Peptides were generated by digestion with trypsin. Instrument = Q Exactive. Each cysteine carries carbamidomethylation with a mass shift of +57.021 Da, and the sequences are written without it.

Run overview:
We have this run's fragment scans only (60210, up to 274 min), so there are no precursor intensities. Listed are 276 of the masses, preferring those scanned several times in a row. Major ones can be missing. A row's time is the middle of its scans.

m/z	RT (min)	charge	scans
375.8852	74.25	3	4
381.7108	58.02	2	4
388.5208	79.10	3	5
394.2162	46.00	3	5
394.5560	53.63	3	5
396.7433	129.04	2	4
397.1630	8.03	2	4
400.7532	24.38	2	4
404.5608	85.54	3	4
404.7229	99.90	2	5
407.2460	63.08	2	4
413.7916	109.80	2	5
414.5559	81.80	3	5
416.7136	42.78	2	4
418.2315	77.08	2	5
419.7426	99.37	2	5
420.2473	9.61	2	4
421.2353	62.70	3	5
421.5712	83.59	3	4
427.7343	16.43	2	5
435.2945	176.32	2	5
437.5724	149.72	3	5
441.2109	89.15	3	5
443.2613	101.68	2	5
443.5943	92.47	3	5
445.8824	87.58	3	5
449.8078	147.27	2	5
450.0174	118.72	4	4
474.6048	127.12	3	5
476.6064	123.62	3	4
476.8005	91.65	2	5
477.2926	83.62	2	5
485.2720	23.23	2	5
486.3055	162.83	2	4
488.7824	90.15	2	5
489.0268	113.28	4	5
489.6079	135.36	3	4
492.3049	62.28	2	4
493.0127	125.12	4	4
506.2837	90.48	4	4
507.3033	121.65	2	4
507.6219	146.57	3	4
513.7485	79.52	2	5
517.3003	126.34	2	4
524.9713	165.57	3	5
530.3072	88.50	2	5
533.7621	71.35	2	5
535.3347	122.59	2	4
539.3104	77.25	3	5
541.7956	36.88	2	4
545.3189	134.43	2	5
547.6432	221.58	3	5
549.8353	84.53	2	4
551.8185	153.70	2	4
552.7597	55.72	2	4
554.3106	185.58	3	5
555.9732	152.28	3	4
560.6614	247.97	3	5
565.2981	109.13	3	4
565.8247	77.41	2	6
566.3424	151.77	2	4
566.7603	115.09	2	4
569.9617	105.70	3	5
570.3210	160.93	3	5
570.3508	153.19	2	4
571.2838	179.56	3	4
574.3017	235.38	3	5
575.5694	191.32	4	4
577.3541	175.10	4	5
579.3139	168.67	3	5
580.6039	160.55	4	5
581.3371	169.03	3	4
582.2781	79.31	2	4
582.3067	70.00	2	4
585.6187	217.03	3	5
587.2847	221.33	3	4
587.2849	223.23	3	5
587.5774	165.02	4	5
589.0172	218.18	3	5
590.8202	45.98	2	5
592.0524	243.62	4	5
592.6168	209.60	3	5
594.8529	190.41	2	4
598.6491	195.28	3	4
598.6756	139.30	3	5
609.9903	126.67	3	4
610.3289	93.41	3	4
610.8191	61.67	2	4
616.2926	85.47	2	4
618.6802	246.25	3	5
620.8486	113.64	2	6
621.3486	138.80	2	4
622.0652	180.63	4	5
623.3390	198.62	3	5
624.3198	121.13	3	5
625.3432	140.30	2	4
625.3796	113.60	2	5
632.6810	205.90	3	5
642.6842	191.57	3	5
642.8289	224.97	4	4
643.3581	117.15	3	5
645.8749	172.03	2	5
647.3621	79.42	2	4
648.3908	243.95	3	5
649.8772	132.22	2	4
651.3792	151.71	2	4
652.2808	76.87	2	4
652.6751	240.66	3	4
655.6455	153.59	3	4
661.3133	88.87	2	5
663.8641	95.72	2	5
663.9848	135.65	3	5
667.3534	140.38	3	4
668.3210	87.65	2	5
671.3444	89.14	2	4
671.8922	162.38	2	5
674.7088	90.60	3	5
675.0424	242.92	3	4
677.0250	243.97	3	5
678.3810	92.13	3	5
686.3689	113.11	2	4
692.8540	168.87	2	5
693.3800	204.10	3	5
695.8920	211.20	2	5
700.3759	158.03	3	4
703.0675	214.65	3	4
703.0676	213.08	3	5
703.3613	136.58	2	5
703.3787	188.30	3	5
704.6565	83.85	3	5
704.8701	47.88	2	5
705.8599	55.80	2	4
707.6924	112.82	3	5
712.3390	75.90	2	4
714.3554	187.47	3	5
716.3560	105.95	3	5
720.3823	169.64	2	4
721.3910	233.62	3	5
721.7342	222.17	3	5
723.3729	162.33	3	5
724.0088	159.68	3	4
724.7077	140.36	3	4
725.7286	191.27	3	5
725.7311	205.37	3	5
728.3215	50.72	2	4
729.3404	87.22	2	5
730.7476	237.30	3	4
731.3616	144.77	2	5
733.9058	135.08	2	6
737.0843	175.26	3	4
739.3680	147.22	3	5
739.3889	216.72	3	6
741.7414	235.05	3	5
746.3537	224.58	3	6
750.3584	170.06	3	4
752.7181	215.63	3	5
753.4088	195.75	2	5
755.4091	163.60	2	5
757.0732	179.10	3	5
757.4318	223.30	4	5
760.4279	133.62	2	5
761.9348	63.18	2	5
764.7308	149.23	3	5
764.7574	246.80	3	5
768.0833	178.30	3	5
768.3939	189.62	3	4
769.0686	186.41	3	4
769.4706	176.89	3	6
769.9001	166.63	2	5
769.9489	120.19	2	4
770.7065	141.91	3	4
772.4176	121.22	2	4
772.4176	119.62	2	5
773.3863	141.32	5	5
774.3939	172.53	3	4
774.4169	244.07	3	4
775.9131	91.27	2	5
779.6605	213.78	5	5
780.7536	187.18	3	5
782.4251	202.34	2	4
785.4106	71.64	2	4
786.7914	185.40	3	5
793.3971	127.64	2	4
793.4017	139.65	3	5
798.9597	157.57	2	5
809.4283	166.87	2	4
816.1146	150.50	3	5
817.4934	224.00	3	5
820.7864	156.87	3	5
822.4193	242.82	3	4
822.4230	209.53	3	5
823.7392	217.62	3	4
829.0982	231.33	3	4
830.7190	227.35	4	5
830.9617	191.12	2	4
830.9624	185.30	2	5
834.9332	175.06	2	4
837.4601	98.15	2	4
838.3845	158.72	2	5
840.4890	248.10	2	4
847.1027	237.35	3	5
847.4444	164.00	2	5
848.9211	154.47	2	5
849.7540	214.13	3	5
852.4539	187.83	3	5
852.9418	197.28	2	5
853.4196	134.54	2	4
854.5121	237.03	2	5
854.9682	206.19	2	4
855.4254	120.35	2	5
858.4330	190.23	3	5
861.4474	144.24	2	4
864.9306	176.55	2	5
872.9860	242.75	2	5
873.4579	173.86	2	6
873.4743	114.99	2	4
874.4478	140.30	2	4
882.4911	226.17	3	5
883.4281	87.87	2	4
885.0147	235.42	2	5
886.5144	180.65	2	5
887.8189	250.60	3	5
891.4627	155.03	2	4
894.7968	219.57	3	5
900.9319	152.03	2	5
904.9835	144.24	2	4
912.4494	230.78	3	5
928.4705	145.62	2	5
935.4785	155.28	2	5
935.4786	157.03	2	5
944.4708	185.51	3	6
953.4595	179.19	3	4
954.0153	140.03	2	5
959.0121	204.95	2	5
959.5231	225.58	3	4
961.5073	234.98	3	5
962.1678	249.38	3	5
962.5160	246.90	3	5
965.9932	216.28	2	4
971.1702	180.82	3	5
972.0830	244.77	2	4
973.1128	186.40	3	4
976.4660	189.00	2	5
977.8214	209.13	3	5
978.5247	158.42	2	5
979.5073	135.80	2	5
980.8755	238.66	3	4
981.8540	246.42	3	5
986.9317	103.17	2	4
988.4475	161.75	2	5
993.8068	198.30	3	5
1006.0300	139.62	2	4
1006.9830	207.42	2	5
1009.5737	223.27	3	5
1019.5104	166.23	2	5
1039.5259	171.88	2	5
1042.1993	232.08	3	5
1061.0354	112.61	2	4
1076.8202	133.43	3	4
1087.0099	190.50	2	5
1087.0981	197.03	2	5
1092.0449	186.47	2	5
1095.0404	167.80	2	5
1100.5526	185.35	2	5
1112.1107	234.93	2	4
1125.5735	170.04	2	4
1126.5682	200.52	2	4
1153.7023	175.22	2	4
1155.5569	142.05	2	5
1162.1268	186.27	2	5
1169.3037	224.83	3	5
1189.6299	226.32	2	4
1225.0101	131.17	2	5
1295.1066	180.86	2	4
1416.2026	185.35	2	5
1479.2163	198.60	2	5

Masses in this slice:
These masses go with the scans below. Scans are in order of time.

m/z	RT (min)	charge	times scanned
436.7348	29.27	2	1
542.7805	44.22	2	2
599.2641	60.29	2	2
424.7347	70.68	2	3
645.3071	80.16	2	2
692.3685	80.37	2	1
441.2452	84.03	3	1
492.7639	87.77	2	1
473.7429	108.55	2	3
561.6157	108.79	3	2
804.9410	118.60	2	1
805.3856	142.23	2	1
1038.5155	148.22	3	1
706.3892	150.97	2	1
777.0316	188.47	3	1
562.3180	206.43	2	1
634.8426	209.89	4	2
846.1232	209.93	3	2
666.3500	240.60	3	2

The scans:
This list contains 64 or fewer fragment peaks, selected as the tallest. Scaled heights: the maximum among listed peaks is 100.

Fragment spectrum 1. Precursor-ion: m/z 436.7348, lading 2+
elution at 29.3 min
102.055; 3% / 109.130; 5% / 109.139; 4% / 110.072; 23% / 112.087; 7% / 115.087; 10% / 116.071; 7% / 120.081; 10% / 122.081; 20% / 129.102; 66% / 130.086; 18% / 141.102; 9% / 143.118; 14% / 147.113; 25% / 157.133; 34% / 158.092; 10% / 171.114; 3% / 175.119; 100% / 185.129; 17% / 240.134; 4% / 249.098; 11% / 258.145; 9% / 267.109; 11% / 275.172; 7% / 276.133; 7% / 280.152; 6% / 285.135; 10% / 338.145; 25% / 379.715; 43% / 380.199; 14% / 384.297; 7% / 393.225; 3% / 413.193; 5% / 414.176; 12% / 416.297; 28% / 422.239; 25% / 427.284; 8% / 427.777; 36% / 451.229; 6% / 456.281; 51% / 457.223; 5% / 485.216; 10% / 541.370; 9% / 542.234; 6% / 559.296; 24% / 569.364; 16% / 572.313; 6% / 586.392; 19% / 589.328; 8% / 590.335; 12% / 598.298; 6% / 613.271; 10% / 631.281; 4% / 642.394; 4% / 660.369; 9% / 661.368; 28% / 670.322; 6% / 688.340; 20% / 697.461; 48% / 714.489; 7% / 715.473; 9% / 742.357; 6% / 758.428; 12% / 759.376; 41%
Ranking: {"LAEHFQK": 0.95}
Identified fragments: 129.102: y1-H2O+ | 759.376: y6+ | 157.133: a2+ | 147.113: y1+ | 422.239: y3+ | 338.145: AEH internal | 559.296: y4+ | 110.072: immonium H | 688.340: y5+ | 130.086: y1-NH3+ | 185.129: b2+ | 414.176: EHF internal | 485.216: AEHF internal | 120.081: immonium F | 258.145: y2-NH3+ | 275.172: y2+ | 598.298: b5+ | 280.152: y4++ | 451.229: b4+ | 742.357: y6-NH3+ | 542.234: EHFQ internal | 413.193: HFQ internal | 102.055: immonium E

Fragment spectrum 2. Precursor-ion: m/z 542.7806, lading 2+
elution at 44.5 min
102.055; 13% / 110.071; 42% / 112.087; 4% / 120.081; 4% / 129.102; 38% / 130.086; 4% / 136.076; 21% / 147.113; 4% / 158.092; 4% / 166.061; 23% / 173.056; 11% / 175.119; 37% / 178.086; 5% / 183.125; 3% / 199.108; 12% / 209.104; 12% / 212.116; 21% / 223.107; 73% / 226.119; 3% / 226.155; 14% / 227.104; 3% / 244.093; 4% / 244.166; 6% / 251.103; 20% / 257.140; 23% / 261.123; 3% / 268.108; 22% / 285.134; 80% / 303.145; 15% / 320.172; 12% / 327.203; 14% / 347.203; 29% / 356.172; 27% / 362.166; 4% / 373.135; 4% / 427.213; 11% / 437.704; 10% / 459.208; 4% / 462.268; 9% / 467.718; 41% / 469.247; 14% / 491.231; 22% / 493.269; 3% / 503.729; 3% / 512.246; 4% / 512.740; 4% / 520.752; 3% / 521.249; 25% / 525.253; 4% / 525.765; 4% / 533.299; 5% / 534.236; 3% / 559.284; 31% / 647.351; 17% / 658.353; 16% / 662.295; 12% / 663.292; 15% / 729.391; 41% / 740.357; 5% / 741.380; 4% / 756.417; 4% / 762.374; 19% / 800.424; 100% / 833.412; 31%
Ranking: {"FHAAVPDTAR": 0.99}
Identified fragments: 800.424: y8+ | 285.134: b2+ | 110.071: immonium H | 729.391: y7+ | 175.119: y1+ | 559.284: y5+ | 347.203: y3+ | 356.172: b3+ | 257.140: a2+ | 658.353: y6+ | 469.247: y9++ | 209.104: HA internal | 427.213: b4+ | 120.081: immonium F | 112.087: immonium R-NH3 | 158.092: y1-NH3+

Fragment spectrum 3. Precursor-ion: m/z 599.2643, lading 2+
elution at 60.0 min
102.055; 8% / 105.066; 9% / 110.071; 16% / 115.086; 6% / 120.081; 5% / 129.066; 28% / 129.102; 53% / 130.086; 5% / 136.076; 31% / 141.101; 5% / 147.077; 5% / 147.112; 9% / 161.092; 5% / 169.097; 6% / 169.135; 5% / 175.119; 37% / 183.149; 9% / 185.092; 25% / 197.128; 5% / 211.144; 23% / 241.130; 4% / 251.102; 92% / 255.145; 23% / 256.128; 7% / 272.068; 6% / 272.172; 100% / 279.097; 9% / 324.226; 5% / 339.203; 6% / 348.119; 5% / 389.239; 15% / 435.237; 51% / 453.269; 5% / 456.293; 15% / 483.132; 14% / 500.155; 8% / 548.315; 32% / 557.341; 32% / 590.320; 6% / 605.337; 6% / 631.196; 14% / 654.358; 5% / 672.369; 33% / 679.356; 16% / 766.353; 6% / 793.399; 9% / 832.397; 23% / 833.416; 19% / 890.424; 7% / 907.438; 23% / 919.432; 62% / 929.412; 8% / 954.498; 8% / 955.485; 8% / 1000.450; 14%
Ranking: {"DYSCDTALPR": 0.99}
Identified fragments: 272.172: y2+ | 251.102: a2+ | 919.432: y8+ | 175.119: y1+ | 672.369: y6+ | 557.341: y5+ | 136.076: immonium Y | 255.145: y2-NH3+ | 832.397: y7+ | 211.144: LP internal | 456.293: y4+ | 183.149: LP-CO internal | 279.097: b2+ | 654.358: y6-H2O+ | 348.119: b3-H2O+

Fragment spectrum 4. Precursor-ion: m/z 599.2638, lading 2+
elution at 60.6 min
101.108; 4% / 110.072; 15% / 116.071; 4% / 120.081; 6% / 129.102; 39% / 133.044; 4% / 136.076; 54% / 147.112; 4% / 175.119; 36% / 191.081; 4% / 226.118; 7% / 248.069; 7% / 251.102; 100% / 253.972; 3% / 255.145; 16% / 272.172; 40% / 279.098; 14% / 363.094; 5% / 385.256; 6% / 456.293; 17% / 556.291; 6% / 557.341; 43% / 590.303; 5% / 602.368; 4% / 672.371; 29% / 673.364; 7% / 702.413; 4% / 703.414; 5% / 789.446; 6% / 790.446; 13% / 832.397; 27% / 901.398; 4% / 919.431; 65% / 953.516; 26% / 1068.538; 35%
Same precursor as scan 3. Shared peaks include scan 3's b2+, y1+, y2+, y4+, y5+, y6+, y7+ and y8+.
Ranking: {"DYSCDTALPR": 0.99}
Identified fragments: 251.102: a2+ | 919.431: y8+ | 136.076: immonium Y | 557.341: y5+ | 272.172: y2+ | 175.119: y1+ | 672.371: y6+ | 832.397: y7+ | 456.293: y4+ | 255.145: y2-NH3+ | 279.098: b2+ | 248.069: SC internal | 385.256: y3+ | 133.044: immonium C(cam)

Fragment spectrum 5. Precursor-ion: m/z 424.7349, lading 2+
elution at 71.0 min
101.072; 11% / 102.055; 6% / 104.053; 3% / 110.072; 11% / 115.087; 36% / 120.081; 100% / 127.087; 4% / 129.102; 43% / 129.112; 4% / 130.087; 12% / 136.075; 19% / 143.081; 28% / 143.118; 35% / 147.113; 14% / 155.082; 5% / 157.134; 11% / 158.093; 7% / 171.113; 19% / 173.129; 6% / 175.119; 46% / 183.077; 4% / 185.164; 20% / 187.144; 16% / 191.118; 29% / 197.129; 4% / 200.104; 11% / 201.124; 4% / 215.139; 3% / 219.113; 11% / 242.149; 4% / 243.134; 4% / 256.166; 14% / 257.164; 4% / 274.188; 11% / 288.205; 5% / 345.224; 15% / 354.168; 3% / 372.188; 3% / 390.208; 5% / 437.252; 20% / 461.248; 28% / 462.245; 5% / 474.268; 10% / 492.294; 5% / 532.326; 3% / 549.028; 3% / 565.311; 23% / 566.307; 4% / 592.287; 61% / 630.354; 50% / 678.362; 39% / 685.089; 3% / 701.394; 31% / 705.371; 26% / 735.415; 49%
Ranking: {"FAGVEGLR": 0.98}
Identified fragments: 120.081: immonium F | 630.354: y6+ | 175.119: y1+ | 701.394: y7+ | 191.118: a2+ | 345.224: y3+ | 219.113: b2+ | 474.268: y4+ | 158.093: y1-NH3+ | 102.055: immonium E | 288.205: y2+ | 129.112: immonium R

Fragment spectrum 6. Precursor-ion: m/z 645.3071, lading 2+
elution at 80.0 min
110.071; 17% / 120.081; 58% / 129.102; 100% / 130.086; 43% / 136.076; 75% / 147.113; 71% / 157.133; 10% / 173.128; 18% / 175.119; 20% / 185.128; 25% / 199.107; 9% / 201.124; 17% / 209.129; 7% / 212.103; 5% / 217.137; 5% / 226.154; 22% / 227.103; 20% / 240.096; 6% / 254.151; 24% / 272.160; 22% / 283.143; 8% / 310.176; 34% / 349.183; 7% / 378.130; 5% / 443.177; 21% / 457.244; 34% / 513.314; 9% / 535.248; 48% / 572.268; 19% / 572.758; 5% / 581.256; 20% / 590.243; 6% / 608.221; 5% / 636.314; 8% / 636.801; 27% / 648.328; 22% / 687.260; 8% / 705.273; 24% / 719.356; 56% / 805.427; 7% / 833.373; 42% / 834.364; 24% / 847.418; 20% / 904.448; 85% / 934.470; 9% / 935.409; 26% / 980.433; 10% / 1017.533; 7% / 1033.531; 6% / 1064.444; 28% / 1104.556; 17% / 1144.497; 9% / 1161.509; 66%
Ranking: {"KPETDFDFYK": 0.99}
Identified fragments: 129.102: y1-H2O+ | 136.076: immonium Y | 147.113: y1+ | 1161.509: y9+ | 120.081: immonium F | 130.086: y1-NH3+ | 833.373: b7+ | 457.244: y3+ | 310.176: y2+ | 1064.444: y8+ | 935.409: y7+ | 705.273: PETDFD internal | 834.364: y6+ | 226.154: b2+ | 443.177: PETD internal | 227.103: PE internal | 581.256: y9++ | 572.268: y4+ | 980.433: b8+ | 199.107: PE-CO internal | 209.129: b2-NH3+ | 590.243: PETDF internal | 378.130: DFD internal

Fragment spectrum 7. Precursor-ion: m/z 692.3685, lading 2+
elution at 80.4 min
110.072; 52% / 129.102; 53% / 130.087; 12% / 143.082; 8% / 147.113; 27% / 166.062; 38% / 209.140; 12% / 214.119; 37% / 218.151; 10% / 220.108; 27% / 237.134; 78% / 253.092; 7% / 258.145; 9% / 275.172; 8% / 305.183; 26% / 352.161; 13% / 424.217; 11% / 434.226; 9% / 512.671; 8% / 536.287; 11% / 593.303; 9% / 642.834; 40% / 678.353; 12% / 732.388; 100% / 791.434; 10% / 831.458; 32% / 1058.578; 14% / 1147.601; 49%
Ranking: {"VHDQIIMLESAK": 0.99}
Identified fragments: 237.134: b2+ | 129.102: y1-H2O+ | 110.072: immonium H | 1147.601: y10+ | 642.834: y11++ | 147.113: y1+ | 305.183: y3+ | 352.161: b3+ | 678.353: y6+ | 209.140: a2+ | 130.087: y1-NH3+ | 218.151: y2+ | 791.434: y7+ | 593.303: b5+ | 434.226: y4+ | 253.092: HD internal
Probably co-isolated: AAALNIVPTSTGAAK (2+), giving 143.082: b2+ | 214.119: b3+ | 732.388: y8+ | 831.458: y9+ | 1058.578: y11+

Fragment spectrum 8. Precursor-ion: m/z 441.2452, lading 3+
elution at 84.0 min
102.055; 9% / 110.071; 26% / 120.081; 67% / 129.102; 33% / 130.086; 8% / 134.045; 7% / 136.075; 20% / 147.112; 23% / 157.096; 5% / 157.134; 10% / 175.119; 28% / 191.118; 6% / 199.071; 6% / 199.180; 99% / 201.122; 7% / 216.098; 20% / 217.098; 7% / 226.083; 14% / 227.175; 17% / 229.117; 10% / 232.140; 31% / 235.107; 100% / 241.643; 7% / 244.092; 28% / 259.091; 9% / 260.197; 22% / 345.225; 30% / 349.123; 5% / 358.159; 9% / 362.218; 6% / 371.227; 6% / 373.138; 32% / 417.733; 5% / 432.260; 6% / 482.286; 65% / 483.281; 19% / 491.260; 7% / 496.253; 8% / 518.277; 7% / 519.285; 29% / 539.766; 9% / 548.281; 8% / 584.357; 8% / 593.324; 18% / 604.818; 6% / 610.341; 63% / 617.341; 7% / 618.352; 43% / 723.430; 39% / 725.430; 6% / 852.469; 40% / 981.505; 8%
Ranking: {"LLNEEIQHLGR": 0.99}
Identified fragments: 199.180: a2+ | 482.286: y4+ | 610.341: y5+ | 852.469: y7+ | 723.430: y6+ | 373.138: NEE internal | 232.140: y2+ | 345.225: y3+ | 175.119: y1+ | 244.092: NE internal | 110.071: immonium H | 216.098: NE-CO internal | 593.324: y5-NH3+ | 227.175: b2+ | 226.083: NE-H2O internal | 539.766: y9-NH3++ | 102.055: immonium E | 259.091: EE internal | 548.281: y9++ | 981.505: y8+ | 491.260: y8++ | 241.643: y4++ | 604.818: y10++ | 362.218: y6++ | 417.733: y7-H2O++

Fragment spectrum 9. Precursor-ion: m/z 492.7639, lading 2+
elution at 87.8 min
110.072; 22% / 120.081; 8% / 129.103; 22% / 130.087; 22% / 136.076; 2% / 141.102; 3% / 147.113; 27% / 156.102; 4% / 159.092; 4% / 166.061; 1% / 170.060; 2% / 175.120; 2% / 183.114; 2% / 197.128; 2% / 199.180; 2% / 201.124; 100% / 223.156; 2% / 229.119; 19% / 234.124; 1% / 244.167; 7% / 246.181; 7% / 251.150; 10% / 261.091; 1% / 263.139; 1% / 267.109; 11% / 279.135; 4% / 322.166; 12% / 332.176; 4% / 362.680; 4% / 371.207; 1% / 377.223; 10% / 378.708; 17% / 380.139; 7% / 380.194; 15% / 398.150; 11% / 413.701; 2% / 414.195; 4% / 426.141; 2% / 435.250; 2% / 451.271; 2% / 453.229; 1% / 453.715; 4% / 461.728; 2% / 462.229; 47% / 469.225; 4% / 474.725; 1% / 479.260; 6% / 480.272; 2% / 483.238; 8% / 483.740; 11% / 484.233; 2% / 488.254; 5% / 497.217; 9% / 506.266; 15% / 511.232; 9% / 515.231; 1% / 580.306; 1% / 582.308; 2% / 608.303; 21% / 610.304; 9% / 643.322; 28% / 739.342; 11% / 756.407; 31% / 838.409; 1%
Ranking: {"DILHEMVK": 0.99}
Identified fragments: 201.124: a2+ | 756.407: y6+ | 643.322: y5+ | 147.113: y1+ | 110.072: immonium H | 129.103: y1-H2O+ | 130.087: y1-NH3+ | 608.303: b5+ | 229.119: b2+ | 378.708: y6++ | 380.194: LHE internal | 506.266: y4+ | 322.166: y5++ | 267.109: HE internal | 739.342: b6+ | 398.150: HEM internal | 251.150: LH internal | 377.223: y3+ | 511.232: LHEM internal | 497.217: HEMV internal | 246.181: y2+ | 380.139: HEM-H2O internal | 479.260: b4+ | 488.254: y4-H2O+ | 223.156: LH-CO internal | 435.250: y7++ | 838.409: b7+ | 261.091: EM internal | 580.306: a5+

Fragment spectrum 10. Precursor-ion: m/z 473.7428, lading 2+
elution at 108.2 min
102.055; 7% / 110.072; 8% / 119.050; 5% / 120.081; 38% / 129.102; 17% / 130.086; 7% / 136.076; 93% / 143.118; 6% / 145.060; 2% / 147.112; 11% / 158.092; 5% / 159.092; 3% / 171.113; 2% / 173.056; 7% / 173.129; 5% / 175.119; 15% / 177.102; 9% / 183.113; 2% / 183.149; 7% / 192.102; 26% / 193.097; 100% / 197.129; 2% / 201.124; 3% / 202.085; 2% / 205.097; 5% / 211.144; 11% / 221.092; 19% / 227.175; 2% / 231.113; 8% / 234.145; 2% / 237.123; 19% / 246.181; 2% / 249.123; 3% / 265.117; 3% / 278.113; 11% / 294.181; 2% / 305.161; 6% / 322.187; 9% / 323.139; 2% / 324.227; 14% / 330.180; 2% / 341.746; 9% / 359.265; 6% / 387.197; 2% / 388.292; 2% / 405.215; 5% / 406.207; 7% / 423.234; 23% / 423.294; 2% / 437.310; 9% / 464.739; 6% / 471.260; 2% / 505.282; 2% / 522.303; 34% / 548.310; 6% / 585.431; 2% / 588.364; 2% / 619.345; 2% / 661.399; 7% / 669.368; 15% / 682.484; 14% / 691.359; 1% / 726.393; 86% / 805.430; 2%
Ranking: {"GYGFVTFR": 0.99}
Identified fragments: 193.097: a2+ | 136.076: immonium Y | 726.393: y6+ | 120.081: immonium F | 522.303: y4+ | 423.234: y3+ | 221.092: b2+ | 175.119: y1+ | 669.368: y5+ | 278.113: b3+ | 177.102: GF-CO internal | 322.187: y2+ | 231.113: TF-H2O internal | 406.207: y3-NH3+ | 305.161: y2-NH3+ | 464.739: parent-H2O++ | 173.129: VT-CO internal | 205.097: GF internal | 158.092: y1-NH3+ | 405.215: GFVT internal | 249.123: TF internal | 201.124: VT internal | 183.113: VT-H2O internal

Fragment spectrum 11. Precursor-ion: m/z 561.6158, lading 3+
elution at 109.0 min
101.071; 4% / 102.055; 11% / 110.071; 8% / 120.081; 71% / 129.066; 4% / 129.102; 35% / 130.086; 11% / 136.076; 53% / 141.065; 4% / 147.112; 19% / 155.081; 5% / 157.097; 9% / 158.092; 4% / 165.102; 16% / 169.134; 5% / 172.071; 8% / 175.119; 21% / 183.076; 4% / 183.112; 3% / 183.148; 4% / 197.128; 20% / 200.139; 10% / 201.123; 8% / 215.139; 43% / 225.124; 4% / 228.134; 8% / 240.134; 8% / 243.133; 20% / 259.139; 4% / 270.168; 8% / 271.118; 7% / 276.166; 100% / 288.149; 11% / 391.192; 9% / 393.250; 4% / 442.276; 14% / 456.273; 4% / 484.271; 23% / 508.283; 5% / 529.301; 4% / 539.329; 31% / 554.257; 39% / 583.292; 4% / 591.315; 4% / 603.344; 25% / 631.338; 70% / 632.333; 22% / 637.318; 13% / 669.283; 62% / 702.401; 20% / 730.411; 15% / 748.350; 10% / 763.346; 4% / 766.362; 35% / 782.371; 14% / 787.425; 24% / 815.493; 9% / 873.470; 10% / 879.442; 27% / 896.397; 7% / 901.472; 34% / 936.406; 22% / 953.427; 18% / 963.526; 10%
Ranking: {"MRPVFVGNLDYDTR": 0.99}
Identified fragments: 276.166: y2+ | 120.081: immonium F | 631.338: b5+ | 669.283: y5+ | 136.076: immonium Y | 554.257: y4+ | 129.102: VG-CO internal | 901.472: b8+ | 603.344: a5+ | 787.425: b7+ | 484.271: b4+ | 936.406: y8-NH3+ | 175.119: y1+ | 197.128: PV internal | 953.427: y8+ | 730.411: b6+ | 782.371: y6+ | 288.149: b2+ | 873.470: a8+ | 200.139: NL-CO internal | 391.192: y3+ | 157.097: VG internal | 172.071: GN internal | 228.134: NL internal | 271.118: b2-NH3+ | 169.134: PV-CO internal | 456.273: a4+ | 259.139: y2-NH3+ | 158.092: y1-NH3+

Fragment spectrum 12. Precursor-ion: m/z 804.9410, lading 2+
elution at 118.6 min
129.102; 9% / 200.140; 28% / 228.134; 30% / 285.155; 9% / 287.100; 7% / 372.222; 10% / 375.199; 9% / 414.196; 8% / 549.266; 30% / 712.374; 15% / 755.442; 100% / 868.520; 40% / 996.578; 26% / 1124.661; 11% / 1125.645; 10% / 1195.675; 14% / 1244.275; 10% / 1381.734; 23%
Ranking: {"NLGEAQQLPALVAER": 0.99}
Identified fragments: 755.442: y7+ | 868.520: y8+ | 228.134: b2+ | 200.140: a2+ | 996.578: y9+ | 1381.734: y13+ | 1195.675: y11+ | 285.155: b3+ | 375.199: y3+ | 414.196: b4+

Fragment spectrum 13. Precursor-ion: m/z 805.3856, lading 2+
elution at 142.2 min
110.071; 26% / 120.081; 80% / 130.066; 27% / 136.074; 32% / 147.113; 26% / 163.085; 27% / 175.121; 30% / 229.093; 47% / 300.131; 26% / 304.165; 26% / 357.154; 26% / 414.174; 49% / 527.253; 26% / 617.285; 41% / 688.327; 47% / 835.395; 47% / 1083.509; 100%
Ranking: {"(+43.01)-GQAGGLTFFAPSEER": 0.90}
Identified fragments: 1083.509: y9+ | 120.081: immonium F | 414.174: b5+ | 229.093: b2+ | 688.327: y6+ | 835.395: y7+ | 617.285: y5+ | 175.121: y1+ | 527.253: b6+ | 304.165: y2+ | 357.154: b4+ | 300.131: b3+

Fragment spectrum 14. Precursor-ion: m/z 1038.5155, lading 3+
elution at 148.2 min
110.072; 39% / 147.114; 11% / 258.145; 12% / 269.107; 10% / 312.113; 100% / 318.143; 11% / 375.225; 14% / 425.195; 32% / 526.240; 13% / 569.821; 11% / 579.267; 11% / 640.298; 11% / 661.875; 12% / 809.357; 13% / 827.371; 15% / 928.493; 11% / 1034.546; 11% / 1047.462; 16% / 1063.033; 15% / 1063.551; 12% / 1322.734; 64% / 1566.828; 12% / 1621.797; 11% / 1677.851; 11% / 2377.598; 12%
Ranking: {"(+43.01)-MHLTATEYGPYLQNEPSPLHTTTIVEK": 0.40, "other": 0.60}
Identified fragments: 312.113: b2+ | 1322.734: y12+ | 110.072: immonium H | 425.195: b3+ | 1047.462: b9+ | 827.371: b7+ | 375.225: y3+ | 526.240: b4+ | 809.357: b7-H2O+ | 258.145: y2-H2O+ | 661.875: y12++ | 579.267: b5-H2O+ | 569.821: y10++ | 318.143: YGP internal | 147.114: y1+ | 928.493: y8+

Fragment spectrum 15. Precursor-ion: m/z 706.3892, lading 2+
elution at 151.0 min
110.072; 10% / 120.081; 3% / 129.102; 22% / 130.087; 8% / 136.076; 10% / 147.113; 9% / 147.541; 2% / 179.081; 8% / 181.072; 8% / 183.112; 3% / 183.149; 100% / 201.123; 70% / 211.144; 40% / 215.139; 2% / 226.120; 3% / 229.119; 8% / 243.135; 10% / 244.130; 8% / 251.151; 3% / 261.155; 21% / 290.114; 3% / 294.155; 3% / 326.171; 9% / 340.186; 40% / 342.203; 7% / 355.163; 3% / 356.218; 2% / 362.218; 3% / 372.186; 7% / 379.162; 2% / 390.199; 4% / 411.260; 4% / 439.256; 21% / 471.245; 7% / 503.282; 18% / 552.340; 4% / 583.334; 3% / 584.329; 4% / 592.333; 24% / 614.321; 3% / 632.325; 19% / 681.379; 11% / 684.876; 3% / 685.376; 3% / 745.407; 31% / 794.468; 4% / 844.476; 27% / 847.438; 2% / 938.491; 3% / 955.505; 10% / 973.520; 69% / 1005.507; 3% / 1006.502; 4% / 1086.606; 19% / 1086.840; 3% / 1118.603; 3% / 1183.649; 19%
Ranking: unidentified

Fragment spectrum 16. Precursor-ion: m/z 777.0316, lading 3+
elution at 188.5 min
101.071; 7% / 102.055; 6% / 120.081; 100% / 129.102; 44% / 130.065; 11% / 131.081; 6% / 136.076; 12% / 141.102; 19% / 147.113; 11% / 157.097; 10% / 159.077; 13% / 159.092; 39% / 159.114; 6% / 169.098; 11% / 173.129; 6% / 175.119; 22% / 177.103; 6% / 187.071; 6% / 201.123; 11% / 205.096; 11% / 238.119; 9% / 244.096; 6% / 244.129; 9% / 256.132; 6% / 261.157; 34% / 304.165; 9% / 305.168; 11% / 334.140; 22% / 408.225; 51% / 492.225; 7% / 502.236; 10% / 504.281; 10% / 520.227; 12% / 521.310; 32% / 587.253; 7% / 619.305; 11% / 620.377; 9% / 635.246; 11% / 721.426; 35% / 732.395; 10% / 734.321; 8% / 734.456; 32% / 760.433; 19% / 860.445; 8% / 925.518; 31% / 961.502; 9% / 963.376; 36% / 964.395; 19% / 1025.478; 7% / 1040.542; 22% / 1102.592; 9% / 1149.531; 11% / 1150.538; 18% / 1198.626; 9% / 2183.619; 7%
Ranking: {"FGEWDVNDPASADGFTVIFNK": 0.99}
Identified fragments: 120.081: immonium F | 408.225: y3+ | 129.102: y1-H2O+ | 159.092: immonium W | 963.376: b8+ | 721.426: y6+ | 261.157: y2+ | 521.310: y4+ | 925.518: y8+ | 334.140: b3+ | 1040.542: y9+ | 141.102: PA-CO internal | 159.077: AS internal | 520.227: b4+ | 205.096: b2+ | 201.123: TV internal | 147.113: y1+ | 635.246: b5+ | 169.098: PA internal | 504.281: y4-NH3+ | 1198.626: y11+ | 238.119: PAS-H2O internal | 244.129: y2-NH3+ | 620.377: y5+ | 734.321: b6+ | 492.225: a4+ | 131.081: y2++ | 177.103: a2+ | 187.071: GE internal | 256.132: PAS internal | 173.129: TV-CO internal | 102.055: immonium E

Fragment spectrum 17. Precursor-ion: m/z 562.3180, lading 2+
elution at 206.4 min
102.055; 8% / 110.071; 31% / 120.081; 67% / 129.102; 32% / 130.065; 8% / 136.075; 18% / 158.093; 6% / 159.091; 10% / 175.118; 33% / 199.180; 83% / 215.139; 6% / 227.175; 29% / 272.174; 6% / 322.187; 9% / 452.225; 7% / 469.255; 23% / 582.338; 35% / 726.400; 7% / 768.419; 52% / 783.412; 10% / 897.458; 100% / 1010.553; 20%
Ranking: {"LLEWLFFR": 0.99}
Identified fragments: 897.458: y6+ | 199.180: a2+ | 120.081: immonium F | 768.419: y5+ | 582.338: y4+ | 175.118: y1+ | 227.175: b2+ | 469.255: y3+ | 1010.553: y7+ | 159.091: immonium W | 322.187: y2+ | 102.055: immonium E | 452.225: y3-NH3+ | 158.093: y1-NH3+

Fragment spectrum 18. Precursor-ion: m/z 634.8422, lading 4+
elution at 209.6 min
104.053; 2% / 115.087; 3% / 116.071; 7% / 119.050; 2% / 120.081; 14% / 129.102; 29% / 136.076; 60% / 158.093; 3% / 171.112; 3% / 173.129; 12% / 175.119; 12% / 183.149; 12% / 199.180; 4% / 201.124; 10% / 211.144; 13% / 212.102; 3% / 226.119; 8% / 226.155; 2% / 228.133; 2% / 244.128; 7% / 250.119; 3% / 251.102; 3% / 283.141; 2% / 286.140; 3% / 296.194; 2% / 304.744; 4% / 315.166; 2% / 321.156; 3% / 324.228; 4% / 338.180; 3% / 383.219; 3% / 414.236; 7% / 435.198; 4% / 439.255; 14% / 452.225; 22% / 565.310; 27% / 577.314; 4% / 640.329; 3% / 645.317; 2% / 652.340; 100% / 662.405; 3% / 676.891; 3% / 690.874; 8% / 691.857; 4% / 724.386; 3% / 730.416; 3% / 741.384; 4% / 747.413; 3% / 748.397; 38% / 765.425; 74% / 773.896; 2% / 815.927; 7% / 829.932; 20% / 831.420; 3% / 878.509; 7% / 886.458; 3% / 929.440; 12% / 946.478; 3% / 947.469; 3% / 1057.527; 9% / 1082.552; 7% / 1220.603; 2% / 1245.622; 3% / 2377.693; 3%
Ranking: {"LGDKPETGMKPLLDYLLSLNYR": 0.99}
Identified fragments: 652.340: y5+ | 765.425: y6+ | 136.076: immonium Y | 748.397: b14++ | 565.310: y4+ | 452.225: y3+ | 829.932: b15++ | 439.255: PLLD internal | 211.144: PL internal | 173.129: LS-CO internal | 183.149: PL-CO internal | 175.119: y1+ | 929.440: b9+ | 201.124: LS internal | 1057.527: b10+ | 690.874: b13++ | 878.509: y7+ | 244.128: DK internal | 414.236: b4+ | 324.228: PLL internal | 741.384: b7+ | 435.198: y3-NH3+ | 338.180: y2+ | 383.219: y6++ | 286.140: b3+ | 886.458: b16++ | 158.093: y1-NH3+ | 747.413: y6-H2O+ | 640.329: b6+ | 171.112: b2+ | 321.156: y2-NH3+ | 226.155: KP internal | 228.133: LN internal | 315.166: SLN internal | 104.053: immonium M

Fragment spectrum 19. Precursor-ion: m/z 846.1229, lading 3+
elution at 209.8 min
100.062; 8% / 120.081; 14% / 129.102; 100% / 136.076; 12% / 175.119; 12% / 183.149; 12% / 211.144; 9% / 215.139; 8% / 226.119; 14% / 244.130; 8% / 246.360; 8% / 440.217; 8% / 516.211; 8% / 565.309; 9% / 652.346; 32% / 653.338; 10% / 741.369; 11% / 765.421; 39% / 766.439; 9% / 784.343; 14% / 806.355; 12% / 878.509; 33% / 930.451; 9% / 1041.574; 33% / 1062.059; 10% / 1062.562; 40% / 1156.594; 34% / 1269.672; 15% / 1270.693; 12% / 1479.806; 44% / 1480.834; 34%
Same neutral mass as scan 18, in a different charge state and at about the same time. The peaks in common include that scan's b7+, y1+, y4+, y5+, y6+ and y7+.
Ranking: {"LGDKPETGMKPLLDYLLSLNYR": 0.99}
Identified fragments: 1479.806: y12+ | 765.421: y6+ | 1156.594: y9+ | 878.509: y7+ | 1041.574: y8+ | 652.346: y5+ | 1269.672: y10+ | 136.076: immonium Y | 183.149: PL-CO internal | 175.119: y1+ | 741.369: b7+ | 1062.059: y18++ | 211.144: PL internal | 565.309: y4+ | 244.130: DK internal | 516.211: PETGM internal

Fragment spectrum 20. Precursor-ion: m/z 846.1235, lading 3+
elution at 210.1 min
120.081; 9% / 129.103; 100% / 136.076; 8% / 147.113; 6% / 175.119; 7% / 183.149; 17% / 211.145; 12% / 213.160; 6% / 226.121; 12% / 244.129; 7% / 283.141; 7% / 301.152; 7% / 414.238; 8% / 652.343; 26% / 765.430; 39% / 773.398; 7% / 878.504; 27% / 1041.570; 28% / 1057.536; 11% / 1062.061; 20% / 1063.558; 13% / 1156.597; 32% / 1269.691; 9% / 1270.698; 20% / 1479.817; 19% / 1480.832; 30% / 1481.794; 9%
Same precursor as scan 19 and at about the same time. Recurring here: that scan's y5+, y6+, y7+, y8+, y9+, y10+, y12+ and y18++.
Ranking: {"LGDKPETGMKPLLDYLLSLNYR": 0.90}
Identified fragments: 765.430: y6+ | 1156.597: y9+ | 1480.832: y12+ iso1 | 1041.570: y8+ | 878.504: y7+ | 652.343: y5+ | 1062.061: y18++ | 1479.817: y12+ | 183.149: PL-CO internal | 211.145: PL internal | 1057.536: b10+ | 1269.691: y10+ | 136.076: immonium Y | 414.238: b4+ | 301.152: GDK internal | 244.129: DK internal | 175.119: y1+

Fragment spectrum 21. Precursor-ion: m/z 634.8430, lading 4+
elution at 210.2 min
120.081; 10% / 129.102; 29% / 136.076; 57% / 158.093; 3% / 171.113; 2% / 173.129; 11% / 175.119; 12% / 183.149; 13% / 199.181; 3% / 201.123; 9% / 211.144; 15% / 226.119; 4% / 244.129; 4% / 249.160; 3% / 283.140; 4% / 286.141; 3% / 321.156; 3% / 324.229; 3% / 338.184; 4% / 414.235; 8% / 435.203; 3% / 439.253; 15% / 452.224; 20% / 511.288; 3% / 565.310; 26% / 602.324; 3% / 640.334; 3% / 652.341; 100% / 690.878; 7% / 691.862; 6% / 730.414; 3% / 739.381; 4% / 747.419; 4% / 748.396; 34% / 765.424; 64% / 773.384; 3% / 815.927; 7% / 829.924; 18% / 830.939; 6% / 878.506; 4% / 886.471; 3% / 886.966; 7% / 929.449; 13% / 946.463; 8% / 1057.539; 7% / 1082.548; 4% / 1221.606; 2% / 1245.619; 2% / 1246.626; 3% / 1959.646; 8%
Same precursor as scan 18. The peaks in common include that scan's b16++, y1+, y2+, y3+, y4+, y5+, y6+ and y7+.
Ranking: {"LGDKPETGMKPLLDYLLSLNYR": 0.99}
Identified fragments: 652.341: y5+ | 765.424: y6+ | 136.076: immonium Y | 748.396: b14++ | 565.310: y4+ | 452.224: y3+ | 829.924: b15++ | 439.253: PLLD internal | 211.144: PL internal | 929.449: b9+ | 183.149: PL-CO internal | 175.119: y1+ | 173.129: LS-CO internal | 201.123: LS internal | 414.235: b4+ | 1057.539: b10+ | 690.878: b13++ | 878.506: y7+ | 739.381: b14-H2O++ | 244.129: DK internal | 747.419: y6-H2O+ | 338.184: y2+ | 286.141: b3+ | 158.093: y1-NH3+ | 886.471: b16++ | 321.156: y2-NH3+ | 640.334: b6+ | 435.203: y3-NH3+ | 324.229: PLL internal | 511.288: b5+ | 171.113: b2+

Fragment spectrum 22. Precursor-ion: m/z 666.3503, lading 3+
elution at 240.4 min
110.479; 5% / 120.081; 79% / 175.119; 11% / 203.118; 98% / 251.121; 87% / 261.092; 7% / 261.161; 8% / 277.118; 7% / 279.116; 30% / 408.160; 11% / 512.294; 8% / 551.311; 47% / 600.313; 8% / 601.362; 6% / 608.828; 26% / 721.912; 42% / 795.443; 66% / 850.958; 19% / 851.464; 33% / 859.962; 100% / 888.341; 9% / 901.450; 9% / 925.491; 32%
Ranking: {"FMEFLIDMLSQLPTRR": 0.90}
Identified fragments: 859.962: y14++ | 251.121: a2+ | 120.081: immonium F | 795.443: y13++ | 551.311: y9++ | 721.912: y12++ | 851.464: y14-NH3++ | 925.491: y15++ | 279.116: b2+ | 608.828: y10++ | 850.958: y14-H2O++ | 175.119: y1+ | 408.160: b3+ | 512.294: y4-NH3+ | 600.313: y10-NH3++ | 261.161: FL internal | 261.092: ME internal | 277.118: EF internal

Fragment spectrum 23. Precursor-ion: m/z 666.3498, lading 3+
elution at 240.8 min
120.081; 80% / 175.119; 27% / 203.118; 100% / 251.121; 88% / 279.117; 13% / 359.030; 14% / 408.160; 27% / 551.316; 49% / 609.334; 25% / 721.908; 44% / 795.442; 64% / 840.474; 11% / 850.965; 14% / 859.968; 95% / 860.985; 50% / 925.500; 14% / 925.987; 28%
The same precursor as scan 22 and at about the same time. The peaks in common include scan 22's b2+, b3+, y1+, y9++, y12++, y13++, y14++ and y15++.
Ranking: {"FMEFLIDMLSQLPTRR": 0.90}
Identified fragments: 859.968: y14++ | 251.121: a2+ | 120.081: immonium F | 795.442: y13++ | 551.316: y9++ | 721.908: y12++ | 408.160: b3+ | 175.119: y1+ | 925.500: y15++ | 850.965: y14-H2O++ | 279.117: b2+ | 840.474: y7-NH3+

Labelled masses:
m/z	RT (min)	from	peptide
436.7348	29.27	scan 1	LAEHFQK
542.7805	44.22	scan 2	FHAAVPDTAR
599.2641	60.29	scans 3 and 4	DYSCDTALPR
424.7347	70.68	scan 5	FAGVEGLR
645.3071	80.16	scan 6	KPETDFDFYK
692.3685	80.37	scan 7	VHDQIIMLESAK
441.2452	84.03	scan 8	LLNEEIQHLGR
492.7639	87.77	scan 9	DILHEMVK
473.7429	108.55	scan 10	GYGFVTFR
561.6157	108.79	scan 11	MRPVFVGNLDYDTR
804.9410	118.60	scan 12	NLGEAQQLPALVAER
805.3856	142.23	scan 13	(+43.01)-GQAGGLTFFAPSEER
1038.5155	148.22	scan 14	(+43.01)-MHLTATEYGPYLQNEPSPLHTTTIVEK (only a guess)
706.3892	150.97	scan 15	unlabelled
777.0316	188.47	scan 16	FGEWDVNDPASADGFTVIFNK
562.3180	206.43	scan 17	LLEWLFFR
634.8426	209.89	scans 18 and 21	LGDKPETGMKPLLDYLLSLNYR
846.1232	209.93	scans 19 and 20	LGDKPETGMKPLLDYLLSLNYR
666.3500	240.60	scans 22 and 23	FMEFLIDMLSQLPTRR